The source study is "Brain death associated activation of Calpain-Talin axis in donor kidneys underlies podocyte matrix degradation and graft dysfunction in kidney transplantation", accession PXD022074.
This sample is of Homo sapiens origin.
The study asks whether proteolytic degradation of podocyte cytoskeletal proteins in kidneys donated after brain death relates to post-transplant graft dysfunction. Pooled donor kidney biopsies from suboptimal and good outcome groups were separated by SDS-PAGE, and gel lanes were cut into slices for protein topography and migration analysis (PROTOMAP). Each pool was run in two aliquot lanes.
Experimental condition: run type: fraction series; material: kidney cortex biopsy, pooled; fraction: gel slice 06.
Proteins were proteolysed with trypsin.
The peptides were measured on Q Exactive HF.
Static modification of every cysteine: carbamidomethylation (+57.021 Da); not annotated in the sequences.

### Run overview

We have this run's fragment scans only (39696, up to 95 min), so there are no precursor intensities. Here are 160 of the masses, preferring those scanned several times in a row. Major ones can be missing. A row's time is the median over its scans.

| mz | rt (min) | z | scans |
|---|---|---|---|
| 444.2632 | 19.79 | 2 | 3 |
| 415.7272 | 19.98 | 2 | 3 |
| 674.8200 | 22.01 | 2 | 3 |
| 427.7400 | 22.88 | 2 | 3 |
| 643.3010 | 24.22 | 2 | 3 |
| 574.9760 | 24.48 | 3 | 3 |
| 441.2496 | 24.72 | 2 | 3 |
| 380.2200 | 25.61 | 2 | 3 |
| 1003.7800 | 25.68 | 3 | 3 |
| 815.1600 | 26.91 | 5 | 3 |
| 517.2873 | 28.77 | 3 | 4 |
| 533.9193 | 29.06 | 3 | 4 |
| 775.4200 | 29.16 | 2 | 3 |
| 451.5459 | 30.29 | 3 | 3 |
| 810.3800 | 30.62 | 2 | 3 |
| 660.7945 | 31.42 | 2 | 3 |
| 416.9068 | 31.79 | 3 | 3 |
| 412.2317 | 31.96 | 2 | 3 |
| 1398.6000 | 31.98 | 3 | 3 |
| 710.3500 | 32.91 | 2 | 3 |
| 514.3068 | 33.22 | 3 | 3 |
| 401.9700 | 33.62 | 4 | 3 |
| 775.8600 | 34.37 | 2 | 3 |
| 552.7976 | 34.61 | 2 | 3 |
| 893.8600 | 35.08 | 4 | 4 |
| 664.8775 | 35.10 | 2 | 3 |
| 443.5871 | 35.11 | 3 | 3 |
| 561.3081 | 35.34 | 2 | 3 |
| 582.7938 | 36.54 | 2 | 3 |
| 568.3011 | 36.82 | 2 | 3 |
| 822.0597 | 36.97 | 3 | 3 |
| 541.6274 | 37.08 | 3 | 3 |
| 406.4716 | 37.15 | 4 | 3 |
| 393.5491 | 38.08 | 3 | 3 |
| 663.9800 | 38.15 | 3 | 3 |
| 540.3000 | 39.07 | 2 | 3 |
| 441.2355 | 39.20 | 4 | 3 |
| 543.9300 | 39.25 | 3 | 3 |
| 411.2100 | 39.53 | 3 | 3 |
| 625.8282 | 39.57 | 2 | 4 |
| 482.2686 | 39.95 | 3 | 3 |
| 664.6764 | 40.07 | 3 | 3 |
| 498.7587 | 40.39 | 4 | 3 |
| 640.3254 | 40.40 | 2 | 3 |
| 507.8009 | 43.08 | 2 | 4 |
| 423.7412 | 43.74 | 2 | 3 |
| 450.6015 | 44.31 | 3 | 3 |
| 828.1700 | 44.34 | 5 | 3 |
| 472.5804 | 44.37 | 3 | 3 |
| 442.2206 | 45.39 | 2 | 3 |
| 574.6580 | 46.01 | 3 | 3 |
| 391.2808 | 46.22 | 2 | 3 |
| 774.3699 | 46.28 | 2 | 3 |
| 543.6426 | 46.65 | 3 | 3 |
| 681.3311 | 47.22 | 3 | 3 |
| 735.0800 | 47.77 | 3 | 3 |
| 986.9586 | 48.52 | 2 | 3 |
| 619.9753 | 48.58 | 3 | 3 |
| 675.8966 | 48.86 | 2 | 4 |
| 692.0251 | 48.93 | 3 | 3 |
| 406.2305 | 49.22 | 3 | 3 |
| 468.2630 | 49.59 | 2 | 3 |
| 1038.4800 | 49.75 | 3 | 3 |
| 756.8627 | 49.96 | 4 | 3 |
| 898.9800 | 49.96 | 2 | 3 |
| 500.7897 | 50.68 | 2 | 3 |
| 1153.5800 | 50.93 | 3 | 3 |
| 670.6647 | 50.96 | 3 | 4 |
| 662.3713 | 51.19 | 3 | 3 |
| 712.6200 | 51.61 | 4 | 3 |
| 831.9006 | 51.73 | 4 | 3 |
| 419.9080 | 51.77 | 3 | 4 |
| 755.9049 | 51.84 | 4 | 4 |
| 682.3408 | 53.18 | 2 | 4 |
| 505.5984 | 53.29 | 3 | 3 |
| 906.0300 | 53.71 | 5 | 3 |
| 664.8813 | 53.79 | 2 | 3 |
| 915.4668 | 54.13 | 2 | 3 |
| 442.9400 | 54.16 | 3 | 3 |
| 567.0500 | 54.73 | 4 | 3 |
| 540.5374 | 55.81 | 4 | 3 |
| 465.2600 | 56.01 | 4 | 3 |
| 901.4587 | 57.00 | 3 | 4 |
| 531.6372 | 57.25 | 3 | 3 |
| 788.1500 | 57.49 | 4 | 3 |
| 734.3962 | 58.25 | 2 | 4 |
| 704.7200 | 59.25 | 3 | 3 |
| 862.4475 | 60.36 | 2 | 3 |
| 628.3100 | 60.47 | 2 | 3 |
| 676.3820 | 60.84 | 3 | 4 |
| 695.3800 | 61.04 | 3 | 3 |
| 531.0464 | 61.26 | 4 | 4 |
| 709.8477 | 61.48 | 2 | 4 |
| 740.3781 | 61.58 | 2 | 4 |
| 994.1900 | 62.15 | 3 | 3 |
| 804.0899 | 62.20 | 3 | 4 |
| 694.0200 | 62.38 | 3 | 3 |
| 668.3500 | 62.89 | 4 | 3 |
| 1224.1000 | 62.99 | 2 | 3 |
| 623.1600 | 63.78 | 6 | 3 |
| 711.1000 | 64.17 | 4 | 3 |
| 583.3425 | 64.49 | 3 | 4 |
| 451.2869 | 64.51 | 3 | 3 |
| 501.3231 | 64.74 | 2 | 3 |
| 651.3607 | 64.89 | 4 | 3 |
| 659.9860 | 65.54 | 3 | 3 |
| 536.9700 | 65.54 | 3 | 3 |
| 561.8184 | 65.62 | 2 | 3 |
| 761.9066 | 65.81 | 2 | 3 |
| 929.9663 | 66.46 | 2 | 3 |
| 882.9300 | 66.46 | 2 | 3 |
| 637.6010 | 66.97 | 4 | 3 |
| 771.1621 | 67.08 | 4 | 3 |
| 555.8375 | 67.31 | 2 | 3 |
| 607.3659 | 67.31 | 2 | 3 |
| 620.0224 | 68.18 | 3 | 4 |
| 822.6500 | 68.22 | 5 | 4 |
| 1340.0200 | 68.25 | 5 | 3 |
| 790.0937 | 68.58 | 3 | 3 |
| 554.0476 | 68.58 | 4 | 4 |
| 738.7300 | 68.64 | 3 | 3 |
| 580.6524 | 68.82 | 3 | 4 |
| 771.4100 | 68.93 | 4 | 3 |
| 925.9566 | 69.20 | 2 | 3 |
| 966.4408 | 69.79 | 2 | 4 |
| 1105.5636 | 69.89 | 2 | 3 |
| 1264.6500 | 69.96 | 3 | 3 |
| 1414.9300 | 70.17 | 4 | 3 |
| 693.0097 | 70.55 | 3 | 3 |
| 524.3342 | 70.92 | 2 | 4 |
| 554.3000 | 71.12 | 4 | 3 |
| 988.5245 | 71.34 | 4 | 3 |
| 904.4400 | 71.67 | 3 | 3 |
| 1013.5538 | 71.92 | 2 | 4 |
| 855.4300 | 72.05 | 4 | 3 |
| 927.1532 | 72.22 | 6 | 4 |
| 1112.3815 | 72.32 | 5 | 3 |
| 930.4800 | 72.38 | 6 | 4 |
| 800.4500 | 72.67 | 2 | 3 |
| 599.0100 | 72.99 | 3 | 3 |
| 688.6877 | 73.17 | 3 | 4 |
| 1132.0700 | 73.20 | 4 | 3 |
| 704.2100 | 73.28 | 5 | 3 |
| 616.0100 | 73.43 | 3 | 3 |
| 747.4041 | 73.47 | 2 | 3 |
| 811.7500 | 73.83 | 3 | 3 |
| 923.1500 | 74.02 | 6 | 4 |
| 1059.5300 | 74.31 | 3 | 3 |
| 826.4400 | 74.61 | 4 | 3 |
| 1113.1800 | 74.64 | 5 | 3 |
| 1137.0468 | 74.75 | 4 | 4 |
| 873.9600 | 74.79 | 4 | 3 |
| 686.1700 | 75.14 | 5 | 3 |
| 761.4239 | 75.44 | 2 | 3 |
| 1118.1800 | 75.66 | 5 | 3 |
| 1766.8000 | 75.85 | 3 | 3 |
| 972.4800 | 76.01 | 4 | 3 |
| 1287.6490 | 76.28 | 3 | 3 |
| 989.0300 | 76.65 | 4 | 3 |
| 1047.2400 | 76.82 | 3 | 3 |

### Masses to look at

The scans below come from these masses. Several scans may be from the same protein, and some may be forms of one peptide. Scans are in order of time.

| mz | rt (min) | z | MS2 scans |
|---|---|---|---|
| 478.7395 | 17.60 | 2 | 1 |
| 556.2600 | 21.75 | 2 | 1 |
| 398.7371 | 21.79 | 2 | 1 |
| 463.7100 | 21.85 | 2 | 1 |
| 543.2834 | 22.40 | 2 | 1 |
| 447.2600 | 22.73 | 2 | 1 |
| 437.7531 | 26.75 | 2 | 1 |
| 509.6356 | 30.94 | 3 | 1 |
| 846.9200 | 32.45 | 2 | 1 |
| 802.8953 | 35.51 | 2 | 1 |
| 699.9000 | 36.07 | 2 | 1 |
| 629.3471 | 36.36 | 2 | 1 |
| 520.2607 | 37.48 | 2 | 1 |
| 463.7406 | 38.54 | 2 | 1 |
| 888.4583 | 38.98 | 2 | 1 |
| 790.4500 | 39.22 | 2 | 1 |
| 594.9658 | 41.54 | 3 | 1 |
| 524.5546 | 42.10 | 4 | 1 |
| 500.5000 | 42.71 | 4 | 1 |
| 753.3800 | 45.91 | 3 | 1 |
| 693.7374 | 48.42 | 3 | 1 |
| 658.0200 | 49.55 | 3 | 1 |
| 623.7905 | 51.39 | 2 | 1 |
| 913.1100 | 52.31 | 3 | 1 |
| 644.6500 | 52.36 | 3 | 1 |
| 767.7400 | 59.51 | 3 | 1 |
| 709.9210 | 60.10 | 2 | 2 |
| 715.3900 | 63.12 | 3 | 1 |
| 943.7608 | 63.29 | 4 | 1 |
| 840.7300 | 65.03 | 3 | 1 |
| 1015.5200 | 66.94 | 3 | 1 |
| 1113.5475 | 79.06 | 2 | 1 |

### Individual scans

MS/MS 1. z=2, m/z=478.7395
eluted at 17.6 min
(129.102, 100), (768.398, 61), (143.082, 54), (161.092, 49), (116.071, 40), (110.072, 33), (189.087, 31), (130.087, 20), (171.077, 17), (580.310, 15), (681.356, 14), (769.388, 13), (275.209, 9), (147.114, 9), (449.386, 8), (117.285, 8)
Possible sequences:
  STSTSSMKK (99%)
Source protein: Microtubule-associated protein 4 (MAP4, P27816)
Peak identities: 129.102 is y1-H2O; 768.398 is y7; 161.092 is a2; 189.087 is b2; 130.087 is y1-NH3; 171.077 is b2-H2O; 580.310 is y5; 681.356 is y6; 275.209 is y2; 147.114 is y1

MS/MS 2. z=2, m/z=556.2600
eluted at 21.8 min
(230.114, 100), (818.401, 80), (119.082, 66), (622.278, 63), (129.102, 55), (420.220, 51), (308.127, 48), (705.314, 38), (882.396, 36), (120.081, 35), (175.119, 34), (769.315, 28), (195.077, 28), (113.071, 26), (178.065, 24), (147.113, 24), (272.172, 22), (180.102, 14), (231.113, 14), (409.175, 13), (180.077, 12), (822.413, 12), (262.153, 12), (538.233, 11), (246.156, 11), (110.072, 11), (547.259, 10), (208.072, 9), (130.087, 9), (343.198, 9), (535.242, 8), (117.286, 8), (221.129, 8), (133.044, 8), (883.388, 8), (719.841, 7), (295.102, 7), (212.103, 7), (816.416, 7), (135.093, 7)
Possible sequences:
  TQLM(+15.99)SDGTSR (90%)
Source protein: Alcohol dehydrogenase 6 (ADH6, P28332)
Peak identities: 230.114 is b2; 818.401 is y8-CH4SO; 622.278 is y6; 420.220 is y4; 705.314 is y7-CH4SO; 882.396 is y8; 175.119 is y1; 769.315 is y7; 262.153 is y2; 343.198 is b3; 535.242 is y5; 212.103 is b2-H2O

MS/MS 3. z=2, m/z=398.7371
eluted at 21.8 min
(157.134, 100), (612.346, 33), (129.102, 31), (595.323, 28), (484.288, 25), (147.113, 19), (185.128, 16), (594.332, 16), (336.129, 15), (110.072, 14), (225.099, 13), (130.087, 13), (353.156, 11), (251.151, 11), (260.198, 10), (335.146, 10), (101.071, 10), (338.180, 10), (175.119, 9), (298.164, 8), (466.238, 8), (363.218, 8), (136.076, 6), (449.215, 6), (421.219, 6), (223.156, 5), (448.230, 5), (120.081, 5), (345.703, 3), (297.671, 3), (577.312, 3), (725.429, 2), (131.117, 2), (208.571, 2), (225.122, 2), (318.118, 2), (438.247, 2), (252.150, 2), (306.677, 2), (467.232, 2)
Possible sequences:
  ALQSHLK (98%)
Source protein: CLIP-associating protein 1 (CLASP1, Q7Z460)
Peak identities: 157.134 is a2; 612.346 is y5; 129.102 is y1-H2O; 595.323 is y5-NH3; 484.288 is y4; 147.113 is y1; 185.128 is b2; 594.332 is y5-H2O; 110.072 is H immonium; 225.099 is internal-SH; 130.087 is y1-NH3; 353.156 is internal-QSH; 251.151 is internal-HL; 260.198 is y2; 335.146 is internal-QSH-H2O; 101.071 is Q immonium; 338.180 is internal-SHL; 298.164 is y5-NH3^2; 466.238 is internal-LQSH; 363.218 is y6^2; 223.156 is internal-HL-CO; 297.671 is y5-H2O^2; 725.429 is y6; 306.677 is y5^2

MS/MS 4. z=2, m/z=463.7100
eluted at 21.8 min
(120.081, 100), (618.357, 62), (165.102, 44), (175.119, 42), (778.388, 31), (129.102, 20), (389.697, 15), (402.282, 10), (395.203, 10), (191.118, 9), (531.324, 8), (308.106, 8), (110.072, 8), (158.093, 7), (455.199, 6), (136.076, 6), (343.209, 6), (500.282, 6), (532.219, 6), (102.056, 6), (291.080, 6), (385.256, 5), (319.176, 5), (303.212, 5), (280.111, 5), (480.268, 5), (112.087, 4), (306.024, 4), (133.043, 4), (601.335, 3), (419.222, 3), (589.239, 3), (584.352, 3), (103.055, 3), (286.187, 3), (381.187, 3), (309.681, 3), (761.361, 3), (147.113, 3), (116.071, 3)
Possible sequences:
  REMDGYR (95%)
Source protein: UDP-glucose:glycoprotein glucosyltransferase 1 (UGGT1, Q9NYU2) (or a close relative)
Peak identities: 175.119 is y1; 395.203 is y3; 158.093 is y1-NH3; 455.199 is precursor-NH3^2; 136.076 is Y immonium; 532.219 is b4; 102.056 is E immonium; 112.087 is R-NH3 immonium; 589.239 is b5

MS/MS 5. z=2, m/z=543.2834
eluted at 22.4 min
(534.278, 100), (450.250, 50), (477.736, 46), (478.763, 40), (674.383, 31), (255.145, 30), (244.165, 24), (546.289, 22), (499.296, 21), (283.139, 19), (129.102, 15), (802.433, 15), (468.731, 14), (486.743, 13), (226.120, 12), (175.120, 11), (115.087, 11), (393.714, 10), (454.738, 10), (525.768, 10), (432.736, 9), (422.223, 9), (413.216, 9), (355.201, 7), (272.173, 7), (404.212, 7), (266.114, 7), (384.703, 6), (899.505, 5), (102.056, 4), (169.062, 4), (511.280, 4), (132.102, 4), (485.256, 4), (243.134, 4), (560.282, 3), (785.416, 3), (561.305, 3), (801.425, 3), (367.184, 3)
Possible sequences:
  EGPQKREEL (99%)
Source protein: UDP-glucose:glycoprotein glucosyltransferase 1 (UGGT1, Q9NYU2)
Peak identities: 534.278 is precursor-H2O^2; 450.250 is y7^2; 477.736 is b8^2; 478.763 is y8^2; 674.383 is y5; 546.289 is y4; 283.139 is internal-GPQ; 802.433 is y6; 468.731 is b8-H2O^2; 226.120 is internal-PQ; 413.216 is b7^2; 404.212 is b7-H2O^2; 266.114 is b3-H2O; 899.505 is y7; 102.056 is a1; 169.062 is b2-H2O; 132.102 is y1; 243.134 is y2-H2O; 785.416 is y6-NH3

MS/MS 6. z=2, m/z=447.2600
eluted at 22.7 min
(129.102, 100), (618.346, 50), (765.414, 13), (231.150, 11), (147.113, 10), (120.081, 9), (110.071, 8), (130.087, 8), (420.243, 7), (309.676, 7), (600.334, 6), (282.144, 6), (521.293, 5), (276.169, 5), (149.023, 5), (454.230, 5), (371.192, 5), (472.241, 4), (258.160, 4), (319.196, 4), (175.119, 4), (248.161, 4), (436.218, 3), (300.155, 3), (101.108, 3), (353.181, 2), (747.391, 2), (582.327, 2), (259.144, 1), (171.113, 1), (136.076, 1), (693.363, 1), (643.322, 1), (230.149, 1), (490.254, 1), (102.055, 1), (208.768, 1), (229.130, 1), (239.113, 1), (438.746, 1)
Possible sequences:
  KFPTTATK (99%)
Source protein: Protein phosphatase 1 regulatory subunit 12A (PPP1R12A, O14974)
Peak identities: 129.102 is y1-H2O; 618.346 is y6; 765.414 is y7; 147.113 is y1; 120.081 is F immonium; 130.087 is y1-NH3; 420.243 is y4; 309.676 is y6^2; 600.334 is y6-H2O; 282.144 is internal-PTT-H2O; 521.293 is y5; 276.169 is b2; 371.192 is internal-PTTA; 472.241 is internal-PTTAT; 258.160 is b2-H2O; 319.196 is y3; 248.161 is y2; 300.155 is internal-PTT; 101.108 is a1; 259.144 is b2-NH3; 230.149 is y2-H2O; 229.130 is b4-NH3^2; 438.746 is precursor-NH3^2

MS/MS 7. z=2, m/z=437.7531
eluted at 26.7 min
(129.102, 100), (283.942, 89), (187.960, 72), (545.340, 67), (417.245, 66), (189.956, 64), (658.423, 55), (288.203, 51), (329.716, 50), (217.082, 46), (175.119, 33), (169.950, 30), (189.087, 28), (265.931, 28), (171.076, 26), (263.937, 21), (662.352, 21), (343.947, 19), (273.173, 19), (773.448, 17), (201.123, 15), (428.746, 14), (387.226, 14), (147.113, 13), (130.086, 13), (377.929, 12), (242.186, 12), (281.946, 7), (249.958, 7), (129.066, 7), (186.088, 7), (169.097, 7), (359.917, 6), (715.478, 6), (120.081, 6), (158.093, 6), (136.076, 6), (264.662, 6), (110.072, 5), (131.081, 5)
Possible sequences:
  TDLKELR (99%)
Source protein: UDP-glucose:glycoprotein glucosyltransferase 1 (UGGT1, Q9NYU2) (or a close relative)
Peak identities: 545.340 is y4; 417.245 is y3; 658.423 is y5; 288.203 is y2; 329.716 is y5^2; 217.082 is b2; 175.119 is y1; 189.087 is a2; 273.173 is y4^2; 773.448 is y6; 428.746 is precursor-H2O^2; 387.226 is y6^2; 242.186 is internal-LK; 158.093 is y1-NH3; 264.662 is y4-NH3^2

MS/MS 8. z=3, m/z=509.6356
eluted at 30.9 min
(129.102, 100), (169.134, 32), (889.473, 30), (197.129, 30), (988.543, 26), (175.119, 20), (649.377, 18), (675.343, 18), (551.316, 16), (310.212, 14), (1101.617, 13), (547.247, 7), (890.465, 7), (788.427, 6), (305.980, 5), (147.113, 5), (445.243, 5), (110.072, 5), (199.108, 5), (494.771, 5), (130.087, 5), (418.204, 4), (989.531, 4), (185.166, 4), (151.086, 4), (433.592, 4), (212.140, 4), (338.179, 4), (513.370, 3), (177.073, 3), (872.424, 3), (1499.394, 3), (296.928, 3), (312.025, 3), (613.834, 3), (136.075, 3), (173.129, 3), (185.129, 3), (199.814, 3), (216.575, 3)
Possible sequences:
  KTPVIVTLKENER (99%)
Source protein: Hypoxia up-regulated protein 1 (HYOU1, Q9Y4L1)
Peak identities: 169.134 is internal-PV-CO; 889.473 is y7; 197.129 is internal-PV; 988.543 is y8; 175.119 is y1; 649.377 is y11^2; 675.343 is y5; 551.316 is y9^2; 310.212 is internal-PVI; 1101.617 is y9; 547.247 is y4; 788.427 is y6; 445.243 is y7^2; 199.108 is internal-TP; 494.771 is y8^2; 418.204 is y3; 212.140 is b2-H2O; 338.179 is y5^2

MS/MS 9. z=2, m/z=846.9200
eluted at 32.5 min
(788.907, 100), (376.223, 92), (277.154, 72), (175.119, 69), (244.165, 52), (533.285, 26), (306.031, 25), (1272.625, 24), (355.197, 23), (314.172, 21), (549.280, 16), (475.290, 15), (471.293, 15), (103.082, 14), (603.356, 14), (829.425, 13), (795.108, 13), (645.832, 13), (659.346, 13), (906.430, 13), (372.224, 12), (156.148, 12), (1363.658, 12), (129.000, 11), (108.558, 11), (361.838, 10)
Possible sequences: no peptide assigned

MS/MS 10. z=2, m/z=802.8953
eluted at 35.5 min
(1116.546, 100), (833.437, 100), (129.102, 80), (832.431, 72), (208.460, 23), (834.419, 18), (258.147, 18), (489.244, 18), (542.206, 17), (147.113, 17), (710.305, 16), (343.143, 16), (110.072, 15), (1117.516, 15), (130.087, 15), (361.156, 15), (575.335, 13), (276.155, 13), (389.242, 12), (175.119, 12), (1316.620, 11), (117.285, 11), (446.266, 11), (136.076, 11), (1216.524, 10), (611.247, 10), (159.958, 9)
Possible sequences:
  KCSLPAEEDSVLEK (90%)
Source protein: Microtubule-associated protein 4 (MAP4, P27816)
Peak identities: 1116.546 is y10; 129.102 is y1-H2O; 258.147 is y2-H2O; 489.244 is b4; 542.206 is internal-PAEED; 147.113 is y1; 343.143 is internal-CSL-H2O; 130.087 is y1-NH3; 361.156 is internal-CSL; 575.335 is y5; 276.155 is y2; 389.242 is y3

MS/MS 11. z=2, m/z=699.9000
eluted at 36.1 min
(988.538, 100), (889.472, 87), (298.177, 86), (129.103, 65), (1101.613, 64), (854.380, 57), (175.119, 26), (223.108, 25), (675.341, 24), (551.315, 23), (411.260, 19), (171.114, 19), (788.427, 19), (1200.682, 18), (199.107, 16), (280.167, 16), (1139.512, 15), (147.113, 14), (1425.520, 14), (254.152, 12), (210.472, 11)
Relative to scan 8, the neutral mass is about 128.10 Da lighter. Recurring here: that scan's y1, y5, y6, y7, y8, y9 and y9^2.
Possible sequences:
  TPVIVTLKENER (99%)
Source protein: Hypoxia up-regulated protein 1 (HYOU1, Q9Y4L1)
Peak identities: 988.538 is y8; 889.472 is y7; 298.177 is b3; 1101.613 is y9; 175.119 is y1; 675.341 is y5; 551.315 is y9^2; 411.260 is b4; 171.114 is a2; 788.427 is y6; 1200.682 is y10; 199.107 is b2; 280.167 is b3-H2O

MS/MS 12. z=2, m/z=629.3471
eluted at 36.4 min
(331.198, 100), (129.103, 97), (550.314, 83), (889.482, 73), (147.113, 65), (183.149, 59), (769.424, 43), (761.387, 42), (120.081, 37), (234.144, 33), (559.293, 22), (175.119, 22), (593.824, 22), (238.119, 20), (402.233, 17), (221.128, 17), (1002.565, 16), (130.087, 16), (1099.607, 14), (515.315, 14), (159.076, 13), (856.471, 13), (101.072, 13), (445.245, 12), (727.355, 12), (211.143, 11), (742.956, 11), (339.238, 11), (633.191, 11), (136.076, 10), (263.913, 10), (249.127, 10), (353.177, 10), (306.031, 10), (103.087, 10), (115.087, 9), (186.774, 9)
Possible sequences:
  ASPIKMDLAPSK (99%)
Source protein: Microtubule-associated protein 4 (MAP4, P27816)
Peak identities: 331.198 is y3; 129.103 is y1-H2O; 550.314 is y10^2; 889.482 is y8; 147.113 is y1; 183.149 is internal-PI-CO; 761.387 is y7; 234.144 is y2; 593.824 is y11^2; 238.119 is b3-H2O; 402.233 is y4; 1002.565 is y9; 130.087 is y1-NH3; 1099.607 is y10; 515.315 is y5; 159.076 is b2; 445.245 is y8^2; 211.143 is internal-PI; 339.238 is internal-PIK

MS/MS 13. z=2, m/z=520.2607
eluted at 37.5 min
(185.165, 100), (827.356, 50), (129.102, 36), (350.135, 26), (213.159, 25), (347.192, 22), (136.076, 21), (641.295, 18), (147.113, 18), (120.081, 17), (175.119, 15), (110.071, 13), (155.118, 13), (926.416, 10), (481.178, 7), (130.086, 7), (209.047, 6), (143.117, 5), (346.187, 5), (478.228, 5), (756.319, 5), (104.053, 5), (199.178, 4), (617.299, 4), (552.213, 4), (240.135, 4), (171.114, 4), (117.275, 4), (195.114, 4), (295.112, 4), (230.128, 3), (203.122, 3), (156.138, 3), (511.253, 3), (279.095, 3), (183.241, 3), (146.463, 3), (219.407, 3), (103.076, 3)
Possible sequences:
  LVADYMAEK (99%)
Source protein: Alcohol dehydrogenase 6 (ADH6, P28332)
Peak identities: 185.165 is a2; 827.356 is y7; 129.102 is y1-H2O; 350.135 is internal-ADY; 213.159 is b2; 347.192 is y3; 136.076 is Y immonium; 641.295 is y5; 147.113 is y1; 926.416 is y8; 130.086 is y1-NH3; 143.117 is internal-VA-CO; 478.228 is y4; 756.319 is y6; 104.053 is M immonium; 171.114 is internal-VA; 295.112 is internal-YM; 511.253 is precursor-H2O^2; 279.095 is internal-DY

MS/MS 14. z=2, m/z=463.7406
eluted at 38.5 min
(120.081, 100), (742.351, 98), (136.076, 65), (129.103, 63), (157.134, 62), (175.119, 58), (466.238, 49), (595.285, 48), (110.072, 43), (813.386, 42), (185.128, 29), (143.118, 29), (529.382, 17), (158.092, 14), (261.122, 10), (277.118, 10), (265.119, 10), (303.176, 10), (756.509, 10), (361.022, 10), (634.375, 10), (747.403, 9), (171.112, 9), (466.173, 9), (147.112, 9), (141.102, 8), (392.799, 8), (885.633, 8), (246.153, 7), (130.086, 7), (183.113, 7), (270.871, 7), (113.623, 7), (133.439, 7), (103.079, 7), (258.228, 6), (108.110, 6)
Possible sequences:
  LAFEYQR (99%)
Source protein: 2-oxoadipate dehydrogenase complex component E1 (DHTKD1, Q96HY7)
Peak identities: 120.081 is F immonium; 742.351 is y5; 136.076 is Y immonium; 157.134 is a2; 175.119 is y1; 466.238 is y3; 595.285 is y4; 813.386 is y6; 185.128 is b2; 158.092 is y1-NH3; 277.118 is internal-FE; 303.176 is y2

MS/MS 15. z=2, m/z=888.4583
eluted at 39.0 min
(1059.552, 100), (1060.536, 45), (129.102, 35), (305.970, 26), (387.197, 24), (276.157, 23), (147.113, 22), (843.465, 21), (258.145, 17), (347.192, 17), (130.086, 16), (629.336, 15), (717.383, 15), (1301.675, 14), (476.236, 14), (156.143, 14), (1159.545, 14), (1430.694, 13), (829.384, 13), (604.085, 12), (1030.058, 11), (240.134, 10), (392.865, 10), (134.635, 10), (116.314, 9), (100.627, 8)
Possible sequences:
  RSTQGVTLTDLQEAEK (90%)
Source protein: Protein phosphatase 1 regulatory subunit 12A (PPP1R12A, O14974)
Peak identities: 1059.552 is b10; 129.102 is y1-H2O; 276.157 is y2; 147.113 is y1; 843.465 is b8; 258.145 is y2-H2O; 347.192 is y3; 130.086 is y1-NH3; 629.336 is b6; 717.383 is y6; 476.236 is y4

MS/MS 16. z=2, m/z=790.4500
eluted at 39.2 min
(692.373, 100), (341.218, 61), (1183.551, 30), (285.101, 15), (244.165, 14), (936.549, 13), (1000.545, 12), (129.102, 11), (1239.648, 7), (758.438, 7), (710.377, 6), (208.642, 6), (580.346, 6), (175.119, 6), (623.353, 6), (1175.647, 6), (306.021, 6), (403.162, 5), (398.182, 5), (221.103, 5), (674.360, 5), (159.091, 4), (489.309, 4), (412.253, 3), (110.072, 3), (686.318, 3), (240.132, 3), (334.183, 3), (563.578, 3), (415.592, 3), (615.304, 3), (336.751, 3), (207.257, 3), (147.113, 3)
Possible sequences:
  KPM(+15.99)SLASGLVPAAPPK (90%)
Source protein: Microtubule-associated protein 4 (MAP4, P27816)
Peak identities: 341.218 is y3; 244.165 is y2; 936.549 is y10; 1000.545 is b10; 129.102 is y1-H2O; 580.346 is y6; 412.253 is y4; 240.132 is internal-PAA; 147.113 is y1

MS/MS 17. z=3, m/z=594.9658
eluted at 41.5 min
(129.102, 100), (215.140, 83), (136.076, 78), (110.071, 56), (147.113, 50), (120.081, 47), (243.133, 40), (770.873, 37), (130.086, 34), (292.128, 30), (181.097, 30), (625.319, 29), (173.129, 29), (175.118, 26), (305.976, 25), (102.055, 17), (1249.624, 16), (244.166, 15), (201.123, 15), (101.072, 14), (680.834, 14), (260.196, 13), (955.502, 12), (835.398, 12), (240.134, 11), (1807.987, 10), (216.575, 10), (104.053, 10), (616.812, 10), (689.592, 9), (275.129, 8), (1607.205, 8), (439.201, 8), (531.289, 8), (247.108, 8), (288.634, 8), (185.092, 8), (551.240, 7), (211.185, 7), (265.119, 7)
Possible sequences:
  IEYQFFEDRHSAIK (90%)
Source protein: UDP-glucose:glycoprotein glucosyltransferase 1 (UGGT1, Q9NYU2)
Peak identities: 129.102 is y1-H2O; 215.140 is a2; 136.076 is Y immonium; 110.071 is H immonium; 147.113 is y1; 120.081 is F immonium; 243.133 is b2; 770.873 is y12^2; 130.086 is y1-NH3; 292.128 is internal-YQ; 625.319 is y10^2; 102.055 is E immonium; 1249.624 is y10; 201.123 is y4-NH3^2; 101.072 is Q immonium; 680.834 is y11-NH3^2; 260.196 is y2; 955.502 is y8; 835.398 is y13^2; 616.812 is y10-NH3^2

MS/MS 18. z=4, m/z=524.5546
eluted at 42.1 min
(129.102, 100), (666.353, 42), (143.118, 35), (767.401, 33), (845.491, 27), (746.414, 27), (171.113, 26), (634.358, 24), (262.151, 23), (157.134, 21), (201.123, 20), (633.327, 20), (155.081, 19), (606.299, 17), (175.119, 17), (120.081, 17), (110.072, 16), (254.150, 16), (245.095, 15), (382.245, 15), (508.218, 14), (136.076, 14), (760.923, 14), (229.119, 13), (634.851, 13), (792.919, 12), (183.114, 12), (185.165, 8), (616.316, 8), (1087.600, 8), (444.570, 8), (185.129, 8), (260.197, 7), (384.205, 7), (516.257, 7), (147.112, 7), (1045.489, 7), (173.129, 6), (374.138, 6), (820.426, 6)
Possible sequences:
  VAIVKPGVPM(+15.99)EIVLNKESR (99%)
Source protein: Hypoxia up-regulated protein 1 (HYOU1, Q9Y4L1)
Peak identities: 666.353 is y11^2; 143.118 is a2; 845.491 is y7; 746.414 is y6; 171.113 is b2; 262.151 is y2; 633.327 is y5; 175.119 is y1; 254.150 is internal-PGV; 382.245 is internal-VKPG; 760.923 is y14-CH4SO^2; 792.919 is y14^2; 1087.600 is y9; 444.570 is y11^3; 374.138 is internal-PM(+15.99)E

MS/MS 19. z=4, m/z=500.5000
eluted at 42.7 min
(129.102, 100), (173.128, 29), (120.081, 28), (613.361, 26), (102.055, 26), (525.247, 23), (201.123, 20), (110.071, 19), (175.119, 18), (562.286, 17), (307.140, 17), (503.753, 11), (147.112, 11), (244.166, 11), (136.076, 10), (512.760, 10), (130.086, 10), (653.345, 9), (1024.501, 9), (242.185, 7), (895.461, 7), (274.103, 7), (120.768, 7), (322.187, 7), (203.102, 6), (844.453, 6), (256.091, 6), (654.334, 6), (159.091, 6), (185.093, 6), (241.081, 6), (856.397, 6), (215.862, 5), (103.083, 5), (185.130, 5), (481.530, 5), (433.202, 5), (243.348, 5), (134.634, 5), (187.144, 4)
Possible sequences: unassigned

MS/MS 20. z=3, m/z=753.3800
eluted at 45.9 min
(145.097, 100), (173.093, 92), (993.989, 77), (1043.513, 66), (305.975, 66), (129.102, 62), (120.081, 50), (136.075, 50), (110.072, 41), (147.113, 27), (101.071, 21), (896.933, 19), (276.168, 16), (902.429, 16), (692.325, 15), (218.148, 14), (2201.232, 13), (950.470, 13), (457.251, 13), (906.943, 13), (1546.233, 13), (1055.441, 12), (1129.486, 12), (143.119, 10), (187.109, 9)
Possible sequences:
  TAVSSELRTEVEENQKYFK (90%)
Source protein: UDP-glucose:glycoprotein glucosyltransferase 1 (UGGT1, Q9NYU2)
Peak identities: 145.097 is a2; 173.093 is b2; 993.989 is y16^2; 1043.513 is y17^2; 129.102 is y1-H2O; 120.081 is F immonium; 136.075 is Y immonium; 147.113 is y1; 101.071 is Q immonium; 276.168 is y2-H2O; 950.470 is y15^2; 457.251 is y3; 906.943 is y14^2; 187.109 is internal-VS

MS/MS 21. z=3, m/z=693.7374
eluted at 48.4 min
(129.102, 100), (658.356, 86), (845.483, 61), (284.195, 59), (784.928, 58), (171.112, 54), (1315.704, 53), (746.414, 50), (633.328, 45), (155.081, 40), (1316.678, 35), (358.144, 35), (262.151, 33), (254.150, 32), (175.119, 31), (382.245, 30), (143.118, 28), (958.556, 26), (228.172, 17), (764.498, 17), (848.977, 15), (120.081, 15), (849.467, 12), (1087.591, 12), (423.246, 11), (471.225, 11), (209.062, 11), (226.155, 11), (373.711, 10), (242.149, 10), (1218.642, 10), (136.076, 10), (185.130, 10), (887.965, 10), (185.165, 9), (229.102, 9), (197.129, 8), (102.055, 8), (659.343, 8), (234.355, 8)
Relative to scan 18, the neutral mass is about 16.00 Da lighter. The peaks in common include scan 18's b2, y1, y2, y5, y6, y7 and y9. Shifted by that mass, divided by the ion's charge: scan 18's y11^2 to 658.356, y14^2 to 784.928.
Possible sequences:
  VAIVKPGVPMEIVLNKESR (99%)
Source protein: Hypoxia up-regulated protein 1 (HYOU1, Q9Y4L1)
Peak identities: 658.356 is y11^2; 845.483 is y7; 284.195 is b3; 784.928 is y14^2; 171.112 is b2; 1315.704 is y11; 746.414 is y6; 633.328 is y5; 155.081 is internal-PG; 358.144 is internal-PME; 262.151 is y2; 254.150 is internal-PGV; 175.119 is y1; 382.245 is internal-VKPG; 143.118 is a2; 958.556 is y8; 228.172 is internal-VK; 764.498 is b8; 848.977 is y15^2; 1087.591 is y9; 423.246 is y7^2; 471.225 is internal-PMEI; 226.155 is internal-KP; 373.711 is y6^2; 1218.642 is y10; 229.102 is internal-PM; 197.129 is internal-VP; 102.055 is E immonium

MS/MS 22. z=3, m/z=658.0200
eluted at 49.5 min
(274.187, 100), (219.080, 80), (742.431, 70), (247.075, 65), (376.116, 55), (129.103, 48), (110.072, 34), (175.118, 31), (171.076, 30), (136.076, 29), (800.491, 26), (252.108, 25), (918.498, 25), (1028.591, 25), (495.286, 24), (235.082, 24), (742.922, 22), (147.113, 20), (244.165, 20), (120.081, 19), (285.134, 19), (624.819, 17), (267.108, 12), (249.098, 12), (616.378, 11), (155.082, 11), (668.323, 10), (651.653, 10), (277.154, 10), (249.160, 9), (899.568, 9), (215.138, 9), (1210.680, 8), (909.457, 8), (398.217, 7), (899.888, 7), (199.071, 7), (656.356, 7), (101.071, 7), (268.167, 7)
Possible sequences:
  DMELPTEKEVALVKDVR (99%)
Source protein: Microtubule-associated protein 4 (MAP4, P27816)
Peak identities: 274.187 is y2; 219.080 is a2; 742.431 is y13^2; 247.075 is b2; 376.116 is b3; 175.118 is y1; 800.491 is y7; 1028.591 is y9; 616.378 is y5; 899.568 is y8

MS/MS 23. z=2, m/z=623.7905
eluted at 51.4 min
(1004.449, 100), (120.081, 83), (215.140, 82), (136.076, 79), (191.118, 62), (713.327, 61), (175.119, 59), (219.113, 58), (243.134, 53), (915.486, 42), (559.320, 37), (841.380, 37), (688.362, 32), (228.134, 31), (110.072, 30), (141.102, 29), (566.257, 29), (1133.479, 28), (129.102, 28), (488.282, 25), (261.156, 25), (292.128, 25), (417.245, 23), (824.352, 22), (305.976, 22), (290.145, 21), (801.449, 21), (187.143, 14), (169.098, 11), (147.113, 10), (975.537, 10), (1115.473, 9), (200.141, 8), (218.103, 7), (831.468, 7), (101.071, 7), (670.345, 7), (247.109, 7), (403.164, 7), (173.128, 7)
Possible sequences:
  IEYQFFEDR (99%)
Source protein: UDP-glucose:glycoprotein glucosyltransferase 1 (UGGT1, Q9NYU2)
Peak identities: 1004.449 is y7; 120.081 is F immonium; 215.140 is a2; 136.076 is Y immonium; 713.327 is y5; 175.119 is y1; 243.134 is b2; 841.380 is y6; 566.257 is y4; 1133.479 is y8; 292.128 is internal-YQ; 824.352 is y6-NH3; 290.145 is y2; 1115.473 is y8-H2O; 101.071 is Q immonium

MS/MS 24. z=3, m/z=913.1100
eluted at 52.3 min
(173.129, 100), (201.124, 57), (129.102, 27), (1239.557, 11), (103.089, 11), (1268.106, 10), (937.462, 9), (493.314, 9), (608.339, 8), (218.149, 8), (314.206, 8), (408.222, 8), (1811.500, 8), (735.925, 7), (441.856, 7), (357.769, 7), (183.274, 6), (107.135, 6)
Possible sequences:
  TVLSANADHMAQIEGLM(+15.99)DDVDFKAK with an M+2 precursor (50%)
  TVLSANADHM(+15.99)AQIEGLMDDVDFKAK with an M+2 precursor (40%)
These differ only in where the modification sits.
Source protein: Hypoxia up-regulated protein 1 (HYOU1, Q9Y4L1)
Peak identities, assuming the first: 173.129 is a2; 201.124 is b2; 129.102 is y1-H2O; 1239.557 is b12; 1268.106 is y23^2; 937.462 is y8; 493.314 is y4; 608.339 is y5; 218.149 is y2; 314.206 is b3

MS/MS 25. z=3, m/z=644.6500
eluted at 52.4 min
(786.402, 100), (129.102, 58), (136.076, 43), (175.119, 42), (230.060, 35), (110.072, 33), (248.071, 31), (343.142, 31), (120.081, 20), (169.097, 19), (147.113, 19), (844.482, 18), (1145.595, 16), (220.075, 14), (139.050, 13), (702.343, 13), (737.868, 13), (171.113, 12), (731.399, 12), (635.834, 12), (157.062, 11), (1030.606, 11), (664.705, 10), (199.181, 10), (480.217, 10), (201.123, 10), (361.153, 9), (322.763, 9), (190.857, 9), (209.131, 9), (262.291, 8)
Possible sequences:
  CSLPAEEDSVLEKLGER (99%)
Source protein: Microtubule-associated protein 4 (MAP4, P27816)
Peak identities: 786.402 is y14^2; 175.119 is y1; 230.060 is b2-H2O; 248.071 is b2; 343.142 is b3-H2O; 169.097 is internal-PA; 844.482 is y7; 1145.595 is y10; 220.075 is a2; 702.343 is y12^2; 737.868 is y13^2; 171.113 is internal-LG; 731.399 is y6; 1030.606 is y9; 201.123 is internal-SL; 361.153 is b3

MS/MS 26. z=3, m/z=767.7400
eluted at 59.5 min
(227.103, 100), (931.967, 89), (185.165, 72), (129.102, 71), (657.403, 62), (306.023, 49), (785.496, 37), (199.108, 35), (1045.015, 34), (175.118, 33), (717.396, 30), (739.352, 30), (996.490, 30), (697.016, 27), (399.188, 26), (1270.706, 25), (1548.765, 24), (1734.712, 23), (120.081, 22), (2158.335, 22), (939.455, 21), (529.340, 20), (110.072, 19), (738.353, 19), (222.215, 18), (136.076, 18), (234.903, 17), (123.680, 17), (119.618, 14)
Possible sequences:
  IVPEWQDYDQEIKQLQIR (90%)
Source protein: UDP-glucose:glycoprotein glucosyltransferase 1 (UGGT1, Q9NYU2)
Peak identities: 227.103 is internal-PE; 931.967 is y14^2; 185.165 is a2; 657.403 is y5; 785.496 is y6; 199.108 is internal-PE-CO; 1045.015 is y16^2; 175.118 is y1; 996.490 is y15^2; 697.016 is y16^3; 1270.706 is y10; 529.340 is y4; 136.076 is Y immonium

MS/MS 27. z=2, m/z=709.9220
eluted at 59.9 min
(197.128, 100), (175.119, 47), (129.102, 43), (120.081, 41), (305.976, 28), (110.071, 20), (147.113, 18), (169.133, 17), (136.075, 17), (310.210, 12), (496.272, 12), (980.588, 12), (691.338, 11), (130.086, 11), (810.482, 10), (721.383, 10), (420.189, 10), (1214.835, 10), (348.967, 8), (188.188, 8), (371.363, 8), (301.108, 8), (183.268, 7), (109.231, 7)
Possible sequences:
  (+26.02)-LGIEGLSLHNVLK (80%)
Source protein: UDP-glucose:glycoprotein glucosyltransferase 1 (UGGT1, Q9NYU2), if the peptide is right
Peak identities: 197.128 is b2; 129.102 is y1-H2O; 110.071 is H immonium; 147.113 is y1; 169.133 is a2; 310.210 is b3; 496.272 is b5; 980.588 is y9; 130.086 is y1-NH3; 810.482 is y7

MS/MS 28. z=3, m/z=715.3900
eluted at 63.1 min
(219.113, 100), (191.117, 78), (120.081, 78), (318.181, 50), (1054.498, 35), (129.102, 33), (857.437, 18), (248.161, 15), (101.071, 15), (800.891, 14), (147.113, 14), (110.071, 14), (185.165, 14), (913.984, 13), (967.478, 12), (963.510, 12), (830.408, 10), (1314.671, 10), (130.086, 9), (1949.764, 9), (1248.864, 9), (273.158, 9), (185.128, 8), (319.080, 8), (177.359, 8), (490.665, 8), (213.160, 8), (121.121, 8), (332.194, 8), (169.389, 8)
Possible sequences:
  AFVILASQFLSHDPEQLTK (90%)
Source protein: Acyl-coenzyme A synthetase ACSM2B, mitochondrial (ACSM2B, Q68CK6)
Peak identities: 219.113 is b2; 191.117 is a2; 120.081 is F immonium; 318.181 is b3; 1054.498 is y9; 129.102 is y1-H2O; 857.437 is y15^2; 248.161 is y2; 101.071 is Q immonium; 800.891 is y14^2; 147.113 is y1; 110.071 is H immonium; 185.165 is internal-VI-CO; 913.984 is y16^2; 967.478 is y8; 963.510 is y17^2; 1314.671 is y11; 130.086 is y1-NH3; 185.128 is internal-LA; 213.160 is internal-VI

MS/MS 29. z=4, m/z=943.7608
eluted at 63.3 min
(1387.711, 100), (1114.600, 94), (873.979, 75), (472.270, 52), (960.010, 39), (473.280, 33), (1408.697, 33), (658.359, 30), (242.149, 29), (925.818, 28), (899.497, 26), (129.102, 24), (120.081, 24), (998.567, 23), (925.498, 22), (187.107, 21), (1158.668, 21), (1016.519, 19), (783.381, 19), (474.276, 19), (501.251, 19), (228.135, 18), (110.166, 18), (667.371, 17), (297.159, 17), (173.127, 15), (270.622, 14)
Possible sequences:
  VAAVGPYIQVPSAGSFPVLGDPIKPQSLSIASNAAHGR (60%)
Source protein: Apoptosis-stimulating of p53 protein 1 (PPP1R13B, Q96KQ4), if the peptide is right
Peak identities: 1387.711 is y28^2; 1114.600 is y22^2; 873.979 is y17^2; 960.010 is y19^2; 658.359 is b7; 242.149 is b3; 899.497 is b9; 120.081 is F immonium; 998.567 is b10; 925.498 is y28^3; 783.381 is y8; 228.135 is internal-QV

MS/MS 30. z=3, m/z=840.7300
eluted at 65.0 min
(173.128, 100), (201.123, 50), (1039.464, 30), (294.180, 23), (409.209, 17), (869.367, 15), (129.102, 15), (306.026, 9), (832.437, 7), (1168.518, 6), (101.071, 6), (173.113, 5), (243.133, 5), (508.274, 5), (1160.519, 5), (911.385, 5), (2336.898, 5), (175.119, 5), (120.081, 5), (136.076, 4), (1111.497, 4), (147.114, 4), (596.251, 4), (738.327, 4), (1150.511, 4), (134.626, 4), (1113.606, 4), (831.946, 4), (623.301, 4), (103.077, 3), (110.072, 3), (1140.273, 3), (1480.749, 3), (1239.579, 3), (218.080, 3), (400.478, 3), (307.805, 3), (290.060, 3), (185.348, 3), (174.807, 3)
Possible sequences:
  TVLSANADHMAQIEGLMDDVDFK (99%)
Source protein: Hypoxia up-regulated protein 1 (HYOU1, Q9Y4L1)
Peak identities: 173.128 is a2; 201.123 is b2; 1039.464 is y9; 294.180 is y2; 409.209 is y3; 869.367 is y7; 129.102 is y1-H2O; 1168.518 is y10; 101.071 is Q immonium; 243.133 is internal-IE; 508.274 is y4; 1160.519 is y21^2; 120.081 is F immonium; 147.114 is y1; 738.327 is y6; 1150.511 is y10-H2O; 623.301 is y5; 110.072 is H immonium; 1239.579 is b12

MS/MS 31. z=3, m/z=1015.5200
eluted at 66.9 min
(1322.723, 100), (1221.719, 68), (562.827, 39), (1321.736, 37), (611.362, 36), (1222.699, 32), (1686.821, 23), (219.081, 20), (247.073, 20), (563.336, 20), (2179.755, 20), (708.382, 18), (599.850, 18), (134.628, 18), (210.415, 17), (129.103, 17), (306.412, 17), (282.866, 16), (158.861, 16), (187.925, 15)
Possible sequences:
  DMSPLSETEM(+15.99)ALGKDVTPPPETEVVLIK with an M+2 precursor (50%)
  DMSP(+15.99)LSETEMALGKDVTPPPETEVVLIK with an M+2 precursor (10%)
These differ only in where the modification sits.
Source protein: Microtubule-associated protein 4 (MAP4, P27816), if the peptide is right
Peak identities, assuming the first: 1221.719 is y11; 562.827 is y10^2; 611.362 is y11^2; 219.081 is a2; 247.073 is b2; 129.103 is y1-H2O

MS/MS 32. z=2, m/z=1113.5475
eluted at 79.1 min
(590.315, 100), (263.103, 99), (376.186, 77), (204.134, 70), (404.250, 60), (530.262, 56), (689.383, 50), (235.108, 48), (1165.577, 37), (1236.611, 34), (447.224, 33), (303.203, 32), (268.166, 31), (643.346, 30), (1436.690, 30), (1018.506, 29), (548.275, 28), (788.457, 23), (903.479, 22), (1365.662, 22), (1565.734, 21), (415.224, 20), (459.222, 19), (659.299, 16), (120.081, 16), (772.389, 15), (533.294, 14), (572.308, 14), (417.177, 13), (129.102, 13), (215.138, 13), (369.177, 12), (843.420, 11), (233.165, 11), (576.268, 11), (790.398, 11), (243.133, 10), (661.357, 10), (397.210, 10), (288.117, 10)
Possible sequences:
  DFIATLEAEAFDDVVGETVGK (99%)
Source protein: Microtubule-associated protein 4 (MAP4, P27816)
Peak identities: 590.315 is y6; 263.103 is b2; 376.186 is b3; 204.134 is y2; 404.250 is y4; 530.262 is b5-H2O; 689.383 is y7; 235.108 is a2; 1165.577 is y11; 1236.611 is y12; 447.224 is b4; 303.203 is y3; 643.346 is b6-H2O; 1436.690 is y14; 1018.506 is y10; 548.275 is b5; 788.457 is y8; 903.479 is y9; 1365.662 is y13; 1565.734 is y15; 120.081 is F immonium; 772.389 is b7-H2O; 533.294 is y5; 572.308 is y6-H2O; 129.102 is y1-H2O; 215.138 is internal-TL; 843.420 is b8-H2O; 790.398 is b7; 243.133 is internal-LE; 661.357 is b6; 288.117 is internal-GET

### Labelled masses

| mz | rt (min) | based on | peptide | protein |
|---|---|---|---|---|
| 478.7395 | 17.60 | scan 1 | STSTSSMKK | MAP4 |
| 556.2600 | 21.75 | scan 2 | TQLM(+15.99)SDGTSR | ADH6 |
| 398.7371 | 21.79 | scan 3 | ALQSHLK | CLASP1 |
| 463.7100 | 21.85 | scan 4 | REMDGYR | UGGT1 (or a close relative) |
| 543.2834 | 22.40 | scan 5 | EGPQKREEL | UGGT1 |
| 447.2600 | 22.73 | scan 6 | KFPTTATK | PPP1R12A |
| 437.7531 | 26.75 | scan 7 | TDLKELR | UGGT1 (or a close relative) |
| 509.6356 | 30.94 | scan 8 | KTPVIVTLKENER | HYOU1 |
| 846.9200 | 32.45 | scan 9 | unknown | - |
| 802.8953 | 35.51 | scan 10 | KCSLPAEEDSVLEK | MAP4 |
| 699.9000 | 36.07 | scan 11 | TPVIVTLKENER | HYOU1 |
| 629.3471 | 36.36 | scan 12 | ASPIKMDLAPSK | MAP4 |
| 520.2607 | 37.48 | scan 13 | LVADYMAEK | ADH6 |
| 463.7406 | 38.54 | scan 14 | LAFEYQR | DHTKD1 |
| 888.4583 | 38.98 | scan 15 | RSTQGVTLTDLQEAEK | PPP1R12A |
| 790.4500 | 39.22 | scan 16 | KPM(+15.99)SLASGLVPAAPPK | MAP4 |
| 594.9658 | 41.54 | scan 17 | IEYQFFEDRHSAIK | UGGT1 |
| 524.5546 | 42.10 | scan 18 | VAIVKPGVPM(+15.99)EIVLNKESR | HYOU1 |
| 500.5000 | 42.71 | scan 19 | unknown | - |
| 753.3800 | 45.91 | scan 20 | TAVSSELRTEVEENQKYFK | UGGT1 |
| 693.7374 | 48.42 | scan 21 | VAIVKPGVPMEIVLNKESR | HYOU1 |
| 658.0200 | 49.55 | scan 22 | DMELPTEKEVALVKDVR | MAP4 |
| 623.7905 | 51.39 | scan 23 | IEYQFFEDR | UGGT1 |
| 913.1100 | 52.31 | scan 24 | TVLSANADHMAQIEGLM(+15.99)DDVDFKAK with an M+2 precursor (site uncertain) | HYOU1 |
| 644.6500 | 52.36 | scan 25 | CSLPAEEDSVLEKLGER | MAP4 |
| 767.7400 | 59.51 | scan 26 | IVPEWQDYDQEIKQLQIR | UGGT1 |
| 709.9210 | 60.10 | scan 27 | (+26.02)-LGIEGLSLHNVLK (uncertain) | UGGT1, if the peptide is right |
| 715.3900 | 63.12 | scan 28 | AFVILASQFLSHDPEQLTK | ACSM2B |
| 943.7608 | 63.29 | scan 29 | VAAVGPYIQVPSAGSFPVLGDPIKPQSLSIASNAAHGR (uncertain) | PPP1R13B, if the peptide is right |
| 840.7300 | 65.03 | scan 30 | TVLSANADHMAQIEGLMDDVDFK | HYOU1 |
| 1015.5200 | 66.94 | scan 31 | DMSPLSETEM(+15.99)ALGKDVTPPPETEVVLIK with an M+2 precursor (only a guess) | MAP4, if the peptide is right |
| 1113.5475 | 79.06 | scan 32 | DFIATLEAEAFDDVVGETVGK | MAP4 |

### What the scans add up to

- Scans 1, 10, 12, 16, 22, 25 and 32: 7 peptides of Microtubule-associated protein 4 (MAP4, P27816). These scans cover residues 24-44, 305-321, 357-368, 634-651, 739-754 and 863-871 of its 1152 residues. Scan 31 may belong here too.
- Scans 2 and 13: 2 peptides of Alcohol dehydrogenase 6 (ADH6, P28332). These scans cover residues 121-130 and 332-340 of its 368 residues.
- Scans 4, 5, 7, 17, 20, 23 and 26: 7 peptides of UDP-glucose:glycoprotein glucosyltransferase 1 (UGGT1, Q9NYU2). These scans cover residues 363-381, 964-977, 1365-1371, 1390-1396, 1509-1526 and 1547-1555 of its 1555 residues. 2 of the peptides could also come from a close relative. Scan 27 may belong here too.
- Scans 6 and 15: 2 peptides of Protein phosphatase 1 regulatory subunit 12A (PPP1R12A, O14974). These scans cover residues 413-420 and 694-709 of its 1030 residues.
- Scans 8, 11, 18, 21, 24 and 30: 5 peptides of Hypoxia up-regulated protein 1 (HYOU1, Q9Y4L1). These scans cover residues 47-65, 67-79 and 318-342 of its 999 residues.